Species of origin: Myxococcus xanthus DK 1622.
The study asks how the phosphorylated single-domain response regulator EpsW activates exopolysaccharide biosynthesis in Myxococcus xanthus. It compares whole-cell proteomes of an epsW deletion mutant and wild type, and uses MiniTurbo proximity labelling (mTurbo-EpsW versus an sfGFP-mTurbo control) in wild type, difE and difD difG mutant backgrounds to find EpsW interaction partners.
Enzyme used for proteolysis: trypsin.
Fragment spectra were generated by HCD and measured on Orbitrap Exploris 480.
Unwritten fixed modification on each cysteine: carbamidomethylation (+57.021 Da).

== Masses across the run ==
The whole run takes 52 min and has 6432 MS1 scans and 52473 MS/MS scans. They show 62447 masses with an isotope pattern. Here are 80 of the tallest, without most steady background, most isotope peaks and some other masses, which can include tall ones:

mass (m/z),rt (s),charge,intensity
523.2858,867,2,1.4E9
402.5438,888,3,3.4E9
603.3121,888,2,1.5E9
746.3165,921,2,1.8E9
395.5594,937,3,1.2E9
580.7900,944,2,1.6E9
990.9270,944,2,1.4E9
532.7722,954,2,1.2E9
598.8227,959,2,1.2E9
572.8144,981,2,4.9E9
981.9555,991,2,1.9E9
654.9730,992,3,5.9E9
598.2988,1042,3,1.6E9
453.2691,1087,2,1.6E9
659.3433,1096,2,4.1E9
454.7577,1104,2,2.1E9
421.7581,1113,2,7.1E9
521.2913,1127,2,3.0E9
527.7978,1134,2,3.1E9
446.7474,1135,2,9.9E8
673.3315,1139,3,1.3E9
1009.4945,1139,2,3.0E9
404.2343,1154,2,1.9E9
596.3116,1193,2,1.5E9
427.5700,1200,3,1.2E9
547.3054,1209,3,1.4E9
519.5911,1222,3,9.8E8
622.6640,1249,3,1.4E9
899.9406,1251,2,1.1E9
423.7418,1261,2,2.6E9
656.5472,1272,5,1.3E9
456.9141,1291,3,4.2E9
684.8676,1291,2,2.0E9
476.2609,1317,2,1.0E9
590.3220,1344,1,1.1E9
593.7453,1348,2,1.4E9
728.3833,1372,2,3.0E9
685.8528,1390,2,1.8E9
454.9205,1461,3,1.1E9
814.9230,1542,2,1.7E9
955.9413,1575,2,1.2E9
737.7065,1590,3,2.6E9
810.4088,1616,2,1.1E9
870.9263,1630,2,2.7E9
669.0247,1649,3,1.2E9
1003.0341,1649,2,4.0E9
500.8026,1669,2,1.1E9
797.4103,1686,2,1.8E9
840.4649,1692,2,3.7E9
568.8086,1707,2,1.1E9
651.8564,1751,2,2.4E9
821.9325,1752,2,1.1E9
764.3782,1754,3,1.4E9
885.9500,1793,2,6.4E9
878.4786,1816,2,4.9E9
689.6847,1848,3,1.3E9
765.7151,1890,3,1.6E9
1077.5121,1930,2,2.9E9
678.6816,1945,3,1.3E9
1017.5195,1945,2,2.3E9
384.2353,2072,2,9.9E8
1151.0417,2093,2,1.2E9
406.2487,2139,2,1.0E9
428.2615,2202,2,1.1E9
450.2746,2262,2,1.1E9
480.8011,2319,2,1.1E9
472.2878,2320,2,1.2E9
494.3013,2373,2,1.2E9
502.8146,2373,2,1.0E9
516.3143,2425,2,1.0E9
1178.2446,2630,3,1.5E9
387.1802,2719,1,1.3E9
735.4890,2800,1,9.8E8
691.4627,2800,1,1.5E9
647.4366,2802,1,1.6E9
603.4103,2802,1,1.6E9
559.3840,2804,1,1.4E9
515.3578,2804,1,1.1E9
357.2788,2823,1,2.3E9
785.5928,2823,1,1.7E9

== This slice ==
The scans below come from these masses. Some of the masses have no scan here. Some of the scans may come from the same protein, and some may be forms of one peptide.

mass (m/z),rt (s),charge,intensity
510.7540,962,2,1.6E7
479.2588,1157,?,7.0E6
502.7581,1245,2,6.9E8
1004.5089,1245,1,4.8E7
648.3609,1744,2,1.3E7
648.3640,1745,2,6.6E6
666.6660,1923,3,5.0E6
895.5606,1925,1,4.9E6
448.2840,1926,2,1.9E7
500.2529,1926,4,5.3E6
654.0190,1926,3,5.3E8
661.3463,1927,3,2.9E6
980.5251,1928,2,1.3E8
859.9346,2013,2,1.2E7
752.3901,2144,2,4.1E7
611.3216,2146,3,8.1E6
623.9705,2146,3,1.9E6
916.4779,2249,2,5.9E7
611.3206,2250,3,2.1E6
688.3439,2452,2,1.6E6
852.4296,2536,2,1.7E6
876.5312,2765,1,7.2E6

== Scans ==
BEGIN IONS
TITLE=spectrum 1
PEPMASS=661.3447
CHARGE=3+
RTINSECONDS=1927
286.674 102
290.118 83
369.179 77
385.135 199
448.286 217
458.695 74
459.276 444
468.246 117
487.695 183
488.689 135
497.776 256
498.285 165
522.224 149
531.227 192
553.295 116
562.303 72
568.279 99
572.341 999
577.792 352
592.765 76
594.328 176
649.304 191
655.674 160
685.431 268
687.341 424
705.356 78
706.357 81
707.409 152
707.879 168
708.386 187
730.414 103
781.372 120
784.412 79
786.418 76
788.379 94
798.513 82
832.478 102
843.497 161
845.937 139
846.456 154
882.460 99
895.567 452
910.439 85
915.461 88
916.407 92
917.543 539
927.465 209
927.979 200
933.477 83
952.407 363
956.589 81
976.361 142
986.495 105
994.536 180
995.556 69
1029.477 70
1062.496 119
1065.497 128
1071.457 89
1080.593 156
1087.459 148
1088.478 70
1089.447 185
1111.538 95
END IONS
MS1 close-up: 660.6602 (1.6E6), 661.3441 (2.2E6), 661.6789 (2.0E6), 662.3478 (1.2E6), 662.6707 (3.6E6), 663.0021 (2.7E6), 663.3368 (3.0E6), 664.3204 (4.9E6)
Top hit: KYEFPGDDIPIIPGSALK + a sodium ion in place of a proton (+21.982 Da) (site open), 40%
Source protein: Elongation factor Tu 1 (tuf1, Q1D7V1) (or a close relative), if the peptide is right
What each peak is: 572.341 is y6, 286.674 is y6^2, 685.431 is y7, 798.513 is y8, 895.567 is y9, 448.286 is y9^2, 707.879 is y14^2, 845.937 is y16^2, 927.465 is y17^2, 568.279 is b4, 487.695 is b8^2, 1087.459 is b9, 592.765 is b10^2, 649.304 is b11^2, 655.674 is precursor-NH3^3, 708.386 is y14^2 isotope

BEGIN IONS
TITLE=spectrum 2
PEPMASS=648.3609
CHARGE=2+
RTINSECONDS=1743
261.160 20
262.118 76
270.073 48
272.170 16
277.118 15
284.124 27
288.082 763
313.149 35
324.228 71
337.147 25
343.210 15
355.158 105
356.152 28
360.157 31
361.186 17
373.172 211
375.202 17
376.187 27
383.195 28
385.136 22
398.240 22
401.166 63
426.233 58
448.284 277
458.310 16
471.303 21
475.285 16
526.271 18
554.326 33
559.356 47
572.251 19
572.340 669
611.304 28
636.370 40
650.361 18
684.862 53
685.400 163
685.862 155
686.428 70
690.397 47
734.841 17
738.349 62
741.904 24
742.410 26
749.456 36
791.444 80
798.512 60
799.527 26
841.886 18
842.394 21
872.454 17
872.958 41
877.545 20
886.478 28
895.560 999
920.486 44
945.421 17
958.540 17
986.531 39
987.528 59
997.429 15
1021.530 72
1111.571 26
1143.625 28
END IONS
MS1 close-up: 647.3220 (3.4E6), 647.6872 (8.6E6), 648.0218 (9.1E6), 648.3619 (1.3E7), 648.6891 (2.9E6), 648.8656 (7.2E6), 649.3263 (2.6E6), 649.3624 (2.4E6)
Top hit: GDDIPIIPGSALK, 99%
Source protein: Elongation factor Tu 1 (tuf1, Q1D7V1) (or a close relative)
What each peak is: 475.285 is y5, 572.340 is y6, 798.512 is y8, 895.560 is y9, 448.284 is y9^2, 288.082 is b3, 401.166 is b4, 611.304 is b6, 554.326 is y6-H2O, 877.545 is y9-H2O, 270.073 is b3-H2O, 373.172 is a4, 313.149 is int. PGSA, 324.228 is int. IPI, 426.233 is int. PGSAL

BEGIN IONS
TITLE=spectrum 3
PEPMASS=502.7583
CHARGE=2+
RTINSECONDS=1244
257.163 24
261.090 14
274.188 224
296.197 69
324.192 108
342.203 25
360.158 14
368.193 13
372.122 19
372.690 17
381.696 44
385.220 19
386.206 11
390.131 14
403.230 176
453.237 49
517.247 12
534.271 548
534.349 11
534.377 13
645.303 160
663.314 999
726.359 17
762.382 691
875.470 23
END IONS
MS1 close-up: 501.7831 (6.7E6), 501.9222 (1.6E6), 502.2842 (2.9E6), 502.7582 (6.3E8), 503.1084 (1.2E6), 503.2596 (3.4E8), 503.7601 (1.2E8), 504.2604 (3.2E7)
Top hit: ELVEMEVR, 99%
Source protein: Elongation factor Tu 1 (tuf1, Q1D7V1) (or a close relative)
What each peak is: 274.188 is y2, 403.230 is y3, 534.271 is y4, 663.314 is y5, 762.382 is y6, 381.696 is y6^2, 875.470 is y7, 342.203 is b3, 257.163 is y2-NH3, 385.220 is y3-H2O, 386.206 is y3-NH3, 517.247 is y4-NH3, 645.303 is y5-H2O, 372.690 is y6-H2O^2, 324.192 is b3-H2O, 453.237 is b4-H2O, 261.090 is int. EM, 360.158 is int. VEM, 372.122 is int. EME-H2O, 390.131 is int. EME

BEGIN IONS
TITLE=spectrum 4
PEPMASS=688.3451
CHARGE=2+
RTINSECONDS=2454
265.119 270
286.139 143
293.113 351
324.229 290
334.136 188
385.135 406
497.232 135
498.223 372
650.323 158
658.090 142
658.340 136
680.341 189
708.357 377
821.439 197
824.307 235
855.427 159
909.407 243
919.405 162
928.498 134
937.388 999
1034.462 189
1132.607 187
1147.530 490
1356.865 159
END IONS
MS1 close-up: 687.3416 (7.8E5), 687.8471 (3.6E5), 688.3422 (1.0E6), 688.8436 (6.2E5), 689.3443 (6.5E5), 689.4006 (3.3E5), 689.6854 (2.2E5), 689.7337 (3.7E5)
Top hit: YEFPGDDIPIIP, 75%
Source protein: Elongation factor Tu 1 (tuf1, Q1D7V1) (or a close relative), if the peptide is right
What each peak is: 293.113 is b2, 824.307 is b7, 937.388 is b8, 1034.462 is b9, 1147.530 is b10, 324.229 is y3-H2O, 821.439 is y8-H2O, 265.119 is a2, 385.135 is int. PGDD, 498.223 is int. PGDDI

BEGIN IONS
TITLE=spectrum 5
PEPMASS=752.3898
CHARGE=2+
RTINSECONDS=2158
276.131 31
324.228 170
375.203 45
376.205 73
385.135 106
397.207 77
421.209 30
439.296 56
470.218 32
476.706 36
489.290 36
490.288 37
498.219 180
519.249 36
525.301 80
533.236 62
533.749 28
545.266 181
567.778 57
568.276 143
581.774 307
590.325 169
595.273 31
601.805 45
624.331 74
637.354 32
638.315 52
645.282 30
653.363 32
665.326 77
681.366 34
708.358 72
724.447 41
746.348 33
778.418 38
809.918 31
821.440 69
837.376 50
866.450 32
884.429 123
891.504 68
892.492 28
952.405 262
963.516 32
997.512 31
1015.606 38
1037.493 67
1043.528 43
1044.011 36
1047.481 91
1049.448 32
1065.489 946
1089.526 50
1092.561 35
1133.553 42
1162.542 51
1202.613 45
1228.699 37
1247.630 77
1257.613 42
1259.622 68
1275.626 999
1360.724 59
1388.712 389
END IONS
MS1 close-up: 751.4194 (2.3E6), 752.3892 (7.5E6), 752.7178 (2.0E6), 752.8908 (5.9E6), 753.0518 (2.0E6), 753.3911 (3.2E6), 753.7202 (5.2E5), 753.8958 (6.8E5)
Top hit: KYEFPGDDIPIIP, 99%
Source protein: Elongation factor Tu 1 (tuf1, Q1D7V1) (or a close relative)
What each peak is: 439.296 is y4, 421.209 is b3, 568.276 is b4, 665.326 is b5, 837.376 is b7, 952.405 is b8, 476.706 is b8^2, 1065.489 is b9, 1162.542 is b10, 581.774 is b10^2, 1275.626 is b11, 638.315 is b11^2, 1388.712 is b12, 324.228 is y3-H2O, 821.440 is y8-H2O, 1047.481 is b9-H2O, 1257.613 is b11-H2O, 1037.493 is a9, 1247.630 is a11, 385.135 is int. PGDD, 498.219 is int. PGDDI, 595.273 is int. PGDDIP

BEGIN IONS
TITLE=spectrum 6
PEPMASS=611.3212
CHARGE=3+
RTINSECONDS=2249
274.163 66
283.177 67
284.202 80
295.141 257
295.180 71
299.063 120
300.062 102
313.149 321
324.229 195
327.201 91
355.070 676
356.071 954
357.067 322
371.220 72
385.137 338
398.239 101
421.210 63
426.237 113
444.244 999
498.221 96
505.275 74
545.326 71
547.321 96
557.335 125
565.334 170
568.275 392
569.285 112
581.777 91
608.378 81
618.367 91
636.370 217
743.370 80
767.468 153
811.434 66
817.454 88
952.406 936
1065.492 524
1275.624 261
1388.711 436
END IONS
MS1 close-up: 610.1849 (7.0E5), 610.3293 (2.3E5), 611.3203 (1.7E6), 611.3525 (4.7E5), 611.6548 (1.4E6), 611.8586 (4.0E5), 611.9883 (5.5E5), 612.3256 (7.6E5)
Compared with scan 5, this peptide measures about 328.18 Da heavier. Recurring here: that scan's b3, b4, b8, b9, b10^2, b11 and b12. Shifted by that mass: that scan's y4 to 767.468 (y8 here).
Top hit: KYEFPGDDIPIIPGSAL, 99%
Source protein: Elongation factor Tu 1 (tuf1, Q1D7V1) (or a close relative)
What each peak is: 444.244 is y5, 557.335 is y6, 767.468 is y8, 421.210 is b3, 568.275 is b4, 952.406 is b8, 1065.492 is b9, 581.777 is b10^2, 1275.624 is b11, 1388.711 is b12, 426.237 is y5-H2O, 313.149 is int. PGSA, 324.229 is int. IPI, 385.137 is int. PGDD, 498.221 is int. PGDDI, 565.334 is int. PIIPGS

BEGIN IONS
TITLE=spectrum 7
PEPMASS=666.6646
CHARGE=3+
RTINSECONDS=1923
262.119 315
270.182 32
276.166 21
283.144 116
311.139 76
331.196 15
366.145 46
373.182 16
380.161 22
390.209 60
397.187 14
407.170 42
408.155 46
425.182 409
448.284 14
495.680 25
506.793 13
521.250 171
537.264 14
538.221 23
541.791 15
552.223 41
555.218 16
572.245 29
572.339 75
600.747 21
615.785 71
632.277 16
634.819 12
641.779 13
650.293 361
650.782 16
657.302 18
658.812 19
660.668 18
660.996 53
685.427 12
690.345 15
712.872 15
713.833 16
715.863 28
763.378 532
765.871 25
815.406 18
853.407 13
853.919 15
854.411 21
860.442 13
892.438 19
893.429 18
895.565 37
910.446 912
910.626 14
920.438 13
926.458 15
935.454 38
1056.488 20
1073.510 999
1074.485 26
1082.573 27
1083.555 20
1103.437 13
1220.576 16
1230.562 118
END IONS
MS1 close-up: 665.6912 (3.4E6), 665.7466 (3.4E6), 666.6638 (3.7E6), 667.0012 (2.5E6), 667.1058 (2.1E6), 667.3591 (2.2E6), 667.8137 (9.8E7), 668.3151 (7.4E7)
Top hit: KYEFPGDDIPIIPGSALK with a calcium ion in place of two protons (+37.947 Da) (unlocalised), 40%
Source protein: Elongation factor Tu 1 (tuf1, Q1D7V1) (or a close relative), if the peptide is right
What each peak is: 572.339 is y6, 685.427 is y7, 895.565 is y9, 448.284 is y9^2, 715.863 is y14^2, 853.919 is y16^2, 935.454 is y17^2, 495.680 is b8^2, 1103.437 is b9, 552.223 is b9^2, 600.747 is b10^2, 713.833 is b12^2, 926.458 is b17^2, 660.668 is precursor-H2O^3, 660.996 is precursor-NH3^3

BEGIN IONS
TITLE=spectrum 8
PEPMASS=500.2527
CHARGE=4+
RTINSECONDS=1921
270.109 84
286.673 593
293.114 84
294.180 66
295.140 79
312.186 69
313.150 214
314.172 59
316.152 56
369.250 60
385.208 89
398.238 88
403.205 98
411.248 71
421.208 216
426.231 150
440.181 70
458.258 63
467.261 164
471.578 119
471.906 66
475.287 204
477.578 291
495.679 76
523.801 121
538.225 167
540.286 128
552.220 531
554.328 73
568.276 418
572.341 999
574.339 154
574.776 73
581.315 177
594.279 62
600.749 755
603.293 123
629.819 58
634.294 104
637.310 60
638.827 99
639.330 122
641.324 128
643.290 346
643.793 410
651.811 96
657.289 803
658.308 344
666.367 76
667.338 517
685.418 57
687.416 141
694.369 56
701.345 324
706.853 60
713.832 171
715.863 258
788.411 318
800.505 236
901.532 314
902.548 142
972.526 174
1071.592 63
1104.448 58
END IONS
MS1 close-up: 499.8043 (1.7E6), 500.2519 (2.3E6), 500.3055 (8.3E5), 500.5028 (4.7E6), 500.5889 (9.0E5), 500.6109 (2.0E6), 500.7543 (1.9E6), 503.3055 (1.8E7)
Top hit: KYEFPGDDIPIIPGSALK plus a calcium ion in place of two protons (+37.947 Da), site not determined, 90%
Source protein: Elongation factor Tu 1 (tuf1, Q1D7V1) (or a close relative)
What each peak is: 475.287 is y5, 572.341 is y6, 286.673 is y6^2, 685.418 is y7, 581.315 is y11^2, 638.827 is y12^2, 667.338 is y13^2, 715.863 is y14^2, 421.208 is b3, 568.276 is b4, 495.679 is b8^2, 552.220 is b9^2, 600.749 is b10^2, 657.289 is b11^2, 713.832 is b12^2, 458.258 is y5-NH3, 554.328 is y6-H2O, 629.819 is y12-H2O^2, 706.853 is y14-H2O^2, 270.109 is int. PGD, 293.114 is int. YE, 313.150 is int. PGSA, 426.231 is int. PGSAL, 440.181 is int. YEF, 639.330 is y12^2 isotope

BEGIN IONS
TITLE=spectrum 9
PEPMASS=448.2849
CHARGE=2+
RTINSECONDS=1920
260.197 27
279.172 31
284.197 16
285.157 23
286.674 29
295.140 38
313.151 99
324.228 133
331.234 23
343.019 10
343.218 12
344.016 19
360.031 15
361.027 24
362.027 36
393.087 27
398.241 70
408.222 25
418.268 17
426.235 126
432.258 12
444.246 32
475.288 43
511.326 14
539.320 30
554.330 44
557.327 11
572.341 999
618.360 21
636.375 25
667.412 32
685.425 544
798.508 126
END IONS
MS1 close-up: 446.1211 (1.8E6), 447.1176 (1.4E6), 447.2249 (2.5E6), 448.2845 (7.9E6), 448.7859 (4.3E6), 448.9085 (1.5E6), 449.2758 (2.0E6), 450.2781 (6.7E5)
Compared with scan 2, the neutral mass is about 400.15 Da lighter. Shared peaks include that scan's y5, y6 and y8.
Top hit: PIIPGSALK, 99%
Source protein: Elongation factor Tu 1 (tuf1, Q1D7V1) (or a close relative)
What each peak is: 260.197 is y2, 331.234 is y3, 418.268 is y4, 475.288 is y5, 572.341 is y6, 286.674 is y6^2, 685.425 is y7, 343.218 is y7^2, 798.508 is y8, 324.228 is b3, 636.375 is b7, 554.330 is y6-H2O, 667.412 is y7-H2O, 618.360 is b7-H2O, 313.151 is int. PGSA, 426.235 is int. PGSAL

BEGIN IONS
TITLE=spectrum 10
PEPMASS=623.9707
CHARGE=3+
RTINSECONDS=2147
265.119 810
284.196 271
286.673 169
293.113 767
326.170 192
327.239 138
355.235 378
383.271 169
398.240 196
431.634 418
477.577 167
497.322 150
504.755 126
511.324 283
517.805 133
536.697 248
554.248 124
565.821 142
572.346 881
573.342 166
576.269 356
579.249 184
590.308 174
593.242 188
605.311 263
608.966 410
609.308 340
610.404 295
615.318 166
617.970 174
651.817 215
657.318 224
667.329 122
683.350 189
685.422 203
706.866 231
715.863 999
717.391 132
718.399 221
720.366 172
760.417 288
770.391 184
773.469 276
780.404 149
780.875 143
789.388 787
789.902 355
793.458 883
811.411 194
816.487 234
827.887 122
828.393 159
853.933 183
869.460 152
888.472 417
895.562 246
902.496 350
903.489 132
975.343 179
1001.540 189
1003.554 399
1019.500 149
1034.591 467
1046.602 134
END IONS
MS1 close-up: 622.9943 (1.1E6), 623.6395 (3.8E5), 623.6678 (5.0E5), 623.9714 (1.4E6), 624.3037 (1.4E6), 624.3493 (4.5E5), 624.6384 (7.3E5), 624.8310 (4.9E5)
Top hit: YEFPGDDIPIIPGSALK + a calcium ion in place of two protons (+37.947 Da) (site open), 40%
Source protein: Elongation factor Tu 1 (tuf1, Q1D7V1) (or a close relative), if the peptide is right
What each peak is: 572.346 is y6, 286.673 is y6^2, 685.422 is y7, 895.562 is y9, 667.329 is y13^2, 715.863 is y14^2, 477.577 is y14^3, 789.388 is y15^2, 853.933 is y16^2, 293.113 is b2, 975.343 is b8, 706.866 is y14-H2O^2, 780.404 is y15-H2O^2, 780.875 is y15-NH3^2, 265.119 is a2, 617.970 is precursor-H2O^3, 326.170 is int. DIP

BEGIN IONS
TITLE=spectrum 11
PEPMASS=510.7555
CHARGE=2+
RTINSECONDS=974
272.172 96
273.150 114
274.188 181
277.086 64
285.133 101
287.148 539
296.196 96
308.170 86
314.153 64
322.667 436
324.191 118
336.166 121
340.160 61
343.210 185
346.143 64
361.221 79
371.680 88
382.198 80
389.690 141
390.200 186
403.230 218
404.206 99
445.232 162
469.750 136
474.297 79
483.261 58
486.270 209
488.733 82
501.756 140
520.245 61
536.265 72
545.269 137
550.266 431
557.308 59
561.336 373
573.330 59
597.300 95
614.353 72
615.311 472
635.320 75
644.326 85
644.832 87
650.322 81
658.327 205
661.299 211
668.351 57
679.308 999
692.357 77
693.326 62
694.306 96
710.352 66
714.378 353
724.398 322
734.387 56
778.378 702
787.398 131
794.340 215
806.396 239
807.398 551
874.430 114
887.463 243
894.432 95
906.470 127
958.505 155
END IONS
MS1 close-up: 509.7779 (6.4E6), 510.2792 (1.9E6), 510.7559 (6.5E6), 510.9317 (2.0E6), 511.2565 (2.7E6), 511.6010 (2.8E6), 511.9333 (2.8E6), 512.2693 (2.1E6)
Relative to scan 3, this peptide measures about 15.99 Da heavier. Recurring here: scan 3's y2 and y3. Moved by the same mass, divided by the ion's charge: that scan's y4 to 550.266, y5 to 679.308, y6 to 778.378, y6^2 to 389.690.
Top hit: ELVEM[Oxidation]EVR, 99%
Source protein: Elongation factor Tu 1 (tuf1, Q1D7V1) (or a close relative)
What each peak is: 274.188 is y2, 403.230 is y3, 550.266 is y4, 679.308 is y5, 340.160 is y5^2, 778.378 is y6, 389.690 is y6^2, 486.270 is y4-CH4SO, 615.311 is y5-CH4SO, 661.299 is y5-H2O, 714.378 is y6-CH4SO, 874.430 is y7-NH3, 324.191 is b3-H2O
Probably mixed in: HVAHQAYYSLVSR, 3+, precursor 510.93. Ions: 308.170 is b3, 361.221 is y3, 445.232 is b4, 561.336 is y5, 644.326 is b6, 724.398 is y6, 887.463 is y7, 958.505 is y8

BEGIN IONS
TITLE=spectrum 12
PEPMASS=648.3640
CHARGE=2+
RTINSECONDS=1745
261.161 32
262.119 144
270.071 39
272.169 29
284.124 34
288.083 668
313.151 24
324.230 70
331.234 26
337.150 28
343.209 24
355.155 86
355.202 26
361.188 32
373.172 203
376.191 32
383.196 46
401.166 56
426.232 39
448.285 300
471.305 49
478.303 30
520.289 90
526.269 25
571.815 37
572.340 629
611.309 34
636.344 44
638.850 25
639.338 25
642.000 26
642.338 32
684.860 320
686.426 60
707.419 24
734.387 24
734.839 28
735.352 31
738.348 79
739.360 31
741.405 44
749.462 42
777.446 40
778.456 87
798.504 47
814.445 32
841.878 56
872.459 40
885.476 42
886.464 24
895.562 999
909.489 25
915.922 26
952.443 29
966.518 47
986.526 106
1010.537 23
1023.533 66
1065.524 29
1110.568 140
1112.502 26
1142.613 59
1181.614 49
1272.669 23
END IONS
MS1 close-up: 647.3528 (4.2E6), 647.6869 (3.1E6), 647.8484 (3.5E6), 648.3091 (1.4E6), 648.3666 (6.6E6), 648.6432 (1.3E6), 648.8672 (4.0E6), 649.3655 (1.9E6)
The same precursor as scan 2 and at about the same time. The peaks in common include scan 2's b3, b4, b6, y6, y8, y9 and y9^2.
Top hit: GDDIPIIPGSALK, 99%
Source protein: Elongation factor Tu 1 (tuf1, Q1D7V1) (or a close relative)
What each peak is: 331.234 is y3, 572.340 is y6, 798.504 is y8, 895.562 is y9, 448.285 is y9^2, 288.083 is b3, 401.166 is b4, 611.309 is b6, 270.071 is b3-H2O, 373.172 is a4, 313.151 is int. PGSA, 324.230 is int. IPI, 426.232 is int. PGSAL, 478.303 is int. PIIPG

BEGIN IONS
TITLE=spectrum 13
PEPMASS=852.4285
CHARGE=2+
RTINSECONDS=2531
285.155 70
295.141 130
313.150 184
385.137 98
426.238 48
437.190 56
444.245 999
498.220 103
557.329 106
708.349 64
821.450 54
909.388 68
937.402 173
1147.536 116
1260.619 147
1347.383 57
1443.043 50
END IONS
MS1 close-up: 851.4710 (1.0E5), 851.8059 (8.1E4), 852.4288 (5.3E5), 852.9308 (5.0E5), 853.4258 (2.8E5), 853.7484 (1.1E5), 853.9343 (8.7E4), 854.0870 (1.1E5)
Compared with scan 6, the neutral mass is about 128.10 Da lighter. Shared peaks include that scan's y5 and y6. Shifted by that mass: scan 6's b9 to 937.402 (b8 here), b11 to 1147.536 (b10 here), b12 to 1260.619 (b11 here).
Top hit: YEFPGDDIPIIPGSAL, 60%
Source protein: Elongation factor Tu 1 (tuf1, Q1D7V1) (or a close relative), if the peptide is right
What each peak is: 444.245 is y5, 557.329 is y6, 937.402 is b8, 1147.536 is b10, 1260.619 is b11, 426.238 is y5-H2O, 313.150 is int. PGSA, 385.137 is int. PGDD, 498.220 is int. PGDDI

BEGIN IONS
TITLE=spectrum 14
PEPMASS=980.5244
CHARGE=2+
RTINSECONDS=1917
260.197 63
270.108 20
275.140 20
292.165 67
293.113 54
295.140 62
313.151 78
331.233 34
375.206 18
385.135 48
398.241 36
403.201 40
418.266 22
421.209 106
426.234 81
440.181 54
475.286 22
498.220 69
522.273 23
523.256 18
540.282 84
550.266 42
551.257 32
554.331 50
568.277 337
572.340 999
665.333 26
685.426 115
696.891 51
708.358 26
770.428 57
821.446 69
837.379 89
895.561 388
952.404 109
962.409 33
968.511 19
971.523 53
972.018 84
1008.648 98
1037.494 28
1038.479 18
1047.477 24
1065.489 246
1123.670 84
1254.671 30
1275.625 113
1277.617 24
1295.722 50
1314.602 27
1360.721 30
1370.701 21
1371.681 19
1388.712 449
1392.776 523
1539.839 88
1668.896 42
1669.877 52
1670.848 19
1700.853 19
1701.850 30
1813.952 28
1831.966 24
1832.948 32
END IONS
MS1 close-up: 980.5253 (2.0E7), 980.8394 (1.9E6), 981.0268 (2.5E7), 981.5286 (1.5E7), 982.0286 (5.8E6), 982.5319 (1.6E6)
Relative to scan 8, the neutral mass is about 37.95 Da lighter. The peaks in common include that scan's b3, b4, y5, y6 and y7. Shifted by that mass, divided by the ion's charge: that scan's y14^2 to 696.891.
Top hit: KYEFPGDDIPIIPGSALK, 99%
Source protein: Elongation factor Tu 1 (tuf1, Q1D7V1) (or a close relative)
What each peak is: 260.197 is y2, 331.233 is y3, 418.266 is y4, 475.286 is y5, 572.340 is y6, 685.426 is y7, 895.561 is y9, 1008.648 is y10, 1123.670 is y11, 1295.722 is y13, 1392.776 is y14, 696.891 is y14^2, 1539.839 is y15, 770.428 is y15^2, 1668.896 is y16, 292.165 is b2, 421.209 is b3, 568.277 is b4, 665.333 is b5, 837.379 is b7, 952.404 is b8, 1065.489 is b9, 1275.625 is b11, 1388.712 is b12, 1700.853 is b16, 1813.952 is b17, 554.331 is y6-H2O, 275.140 is b2-NH3, 403.201 is b3-H2O, 550.266 is b4-H2O, 1047.477 is b9-H2O, 1370.701 is b12-H2O, 1371.681 is b12-NH3, 540.282 is a4, 1037.494 is a9, 1360.721 is a12, 971.523 is precursor-H2O^2, 972.018 is precursor-NH3^2, 270.108 is int. PGD, 293.113 is int. YE, 313.151 is int. PGSA, 385.135 is int. PGDD, 426.234 is int. PGSAL, 440.181 is int. YEF, 498.220 is int. PGDDI, 1701.850 is b16 isotope

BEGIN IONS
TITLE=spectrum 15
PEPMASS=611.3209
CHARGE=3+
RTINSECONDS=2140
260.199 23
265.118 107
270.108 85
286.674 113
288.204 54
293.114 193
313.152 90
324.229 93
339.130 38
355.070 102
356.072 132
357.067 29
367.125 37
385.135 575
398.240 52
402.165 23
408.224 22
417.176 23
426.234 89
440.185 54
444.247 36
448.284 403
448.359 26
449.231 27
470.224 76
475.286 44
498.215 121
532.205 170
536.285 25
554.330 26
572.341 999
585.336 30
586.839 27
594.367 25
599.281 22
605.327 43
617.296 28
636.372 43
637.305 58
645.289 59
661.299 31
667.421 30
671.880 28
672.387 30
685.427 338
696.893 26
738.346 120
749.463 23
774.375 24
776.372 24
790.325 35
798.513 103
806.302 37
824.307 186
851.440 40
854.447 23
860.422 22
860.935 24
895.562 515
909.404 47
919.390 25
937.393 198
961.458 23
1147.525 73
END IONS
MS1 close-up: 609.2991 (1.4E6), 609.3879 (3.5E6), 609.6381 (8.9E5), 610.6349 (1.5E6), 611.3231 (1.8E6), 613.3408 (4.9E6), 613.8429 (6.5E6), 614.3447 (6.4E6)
Relative to scan 14, this peptide measures about 128.09 Da lighter. The peaks in common include that scan's y2, y5, y6, y7, y9 and y14^2. Shifted by that mass: scan 14's b3 to 293.114 (b2 here), b4 to 440.185 (b3 here), b8 to 824.307 (b7 here), b9 to 937.393 (b8 here), b11 to 1147.525 (b10 here).
Top hit: YEFPGDDIPIIPGSALK, 99%
Source protein: Elongation factor Tu 1 (tuf1, Q1D7V1) (or a close relative)
What each peak is: 260.199 is y2, 475.286 is y5, 572.341 is y6, 286.674 is y6^2, 685.427 is y7, 798.513 is y8, 895.562 is y9, 448.284 is y9^2, 696.893 is y14^2, 293.114 is b2, 440.185 is b3, 824.307 is b7, 937.393 is b8, 1147.525 is b10, 554.330 is y6-H2O, 667.421 is y7-H2O, 806.302 is b7-H2O, 919.390 is b8-H2O, 265.118 is a2, 909.404 is a8, 605.327 is precursor-H2O^3, 270.108 is int. PGD, 313.152 is int. PGSA, 324.229 is int. IPI, 385.135 is int. PGDD, 417.176 is int. FPGD, 426.234 is int. PGSAL

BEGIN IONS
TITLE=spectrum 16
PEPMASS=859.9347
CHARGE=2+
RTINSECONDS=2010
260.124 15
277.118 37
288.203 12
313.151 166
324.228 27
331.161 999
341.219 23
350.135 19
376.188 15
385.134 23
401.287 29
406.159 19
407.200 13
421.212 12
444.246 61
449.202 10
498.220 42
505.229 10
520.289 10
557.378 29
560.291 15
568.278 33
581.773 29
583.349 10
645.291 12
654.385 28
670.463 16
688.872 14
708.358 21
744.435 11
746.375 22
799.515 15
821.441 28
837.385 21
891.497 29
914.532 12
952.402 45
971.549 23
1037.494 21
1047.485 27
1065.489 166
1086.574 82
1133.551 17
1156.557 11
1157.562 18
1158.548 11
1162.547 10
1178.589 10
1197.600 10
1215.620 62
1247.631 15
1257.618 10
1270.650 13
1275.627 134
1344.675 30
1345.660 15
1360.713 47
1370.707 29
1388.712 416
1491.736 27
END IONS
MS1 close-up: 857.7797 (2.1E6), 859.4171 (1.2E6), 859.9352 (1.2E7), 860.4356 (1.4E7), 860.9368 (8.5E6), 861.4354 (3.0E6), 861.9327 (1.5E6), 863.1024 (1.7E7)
Against scan 6, this peptide measures about 113.09 Da lighter. Shared peaks include that scan's b3, b4, b8, b9, b10^2, b11 and b12. Moved by the same mass: that scan's y5 to 331.161 (y4 here), y6 to 444.246 (y5 here), y8 to 654.385 (y7 here).
Top hit: KYEFPGDDIPIIPGSA, 99%
Source protein: Elongation factor Tu 1 (tuf1, Q1D7V1) (or a close relative)
What each peak is: 331.161 is y4, 444.246 is y5, 654.385 is y7, 421.212 is b3, 568.278 is b4, 837.385 is b7, 952.402 is b8, 1065.489 is b9, 1162.547 is b10, 581.773 is b10^2, 1275.627 is b11, 1388.712 is b12, 313.151 is y4-H2O, 1047.485 is b9-H2O, 1257.618 is b11-H2O, 1370.707 is b12-H2O, 1037.494 is a9, 1247.631 is a11, 1360.713 is a12, 277.118 is int. EF, 324.228 is int. IPI, 385.134 is int. PGDD, 498.220 is int. PGDDI

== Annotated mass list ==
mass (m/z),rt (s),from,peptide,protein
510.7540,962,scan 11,ELVEM[Oxidation]EVR,tuf1 (or a close relative)
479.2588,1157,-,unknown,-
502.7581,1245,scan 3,ELVEMEVR,tuf1 (or a close relative)
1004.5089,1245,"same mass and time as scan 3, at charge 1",ELVEMEVR,tuf1 (or a close relative)
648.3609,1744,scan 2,GDDIPIIPGSALK,tuf1 (or a close relative)
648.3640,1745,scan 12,GDDIPIIPGSALK,tuf1 (or a close relative)
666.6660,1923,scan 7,"KYEFPGDDIPIIPGSALK and a calcium ion in place of two protons (+37.947 Da), position not fixed by the fragments (only a guess)","tuf1 (or a close relative), if the peptide is right"
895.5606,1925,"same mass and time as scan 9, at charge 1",PIIPGSALK,tuf1 (or a close relative)
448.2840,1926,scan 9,PIIPGSALK,tuf1 (or a close relative)
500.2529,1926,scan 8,KYEFPGDDIPIIPGSALK with a calcium ion in place of two protons (+37.947 Da); the site is not settled,tuf1 (or a close relative)
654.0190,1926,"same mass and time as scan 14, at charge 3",KYEFPGDDIPIIPGSALK,tuf1 (or a close relative)
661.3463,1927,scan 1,KYEFPGDDIPIIPGSALK with a sodium ion in place of a proton (+21.982 Da); the site is not settled (only a guess),"tuf1 (or a close relative), if the peptide is right"
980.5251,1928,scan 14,KYEFPGDDIPIIPGSALK,tuf1 (or a close relative)
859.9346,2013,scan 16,KYEFPGDDIPIIPGSA,tuf1 (or a close relative)
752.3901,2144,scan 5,KYEFPGDDIPIIP,tuf1 (or a close relative)
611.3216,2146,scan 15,YEFPGDDIPIIPGSALK,tuf1 (or a close relative)
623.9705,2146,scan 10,"YEFPGDDIPIIPGSALK, carrying a calcium ion in place of two protons (+37.947 Da) at an undetermined site (only a guess)","tuf1 (or a close relative), if the peptide is right"
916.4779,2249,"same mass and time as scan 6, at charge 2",KYEFPGDDIPIIPGSAL,tuf1 (or a close relative)
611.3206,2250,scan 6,KYEFPGDDIPIIPGSAL,tuf1 (or a close relative)
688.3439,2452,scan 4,YEFPGDDIPIIP (uncertain),"tuf1 (or a close relative), if the peptide is right"
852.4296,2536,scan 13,YEFPGDDIPIIPGSAL (uncertain),"tuf1 (or a close relative), if the peptide is right"
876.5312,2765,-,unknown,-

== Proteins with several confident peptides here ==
- Scans 2, 3, 5, 6, 8, 9, 11, 12, 14, 15 and 16: 8 peptides of Elongation factor Tu 1 (tuf1, Q1D7V1). These scans cover residues 148-155 and 160-177 of its 396 residues. Each could also come from a close relative. Scans 1, 4, 7, 10 and 13 may belong here too.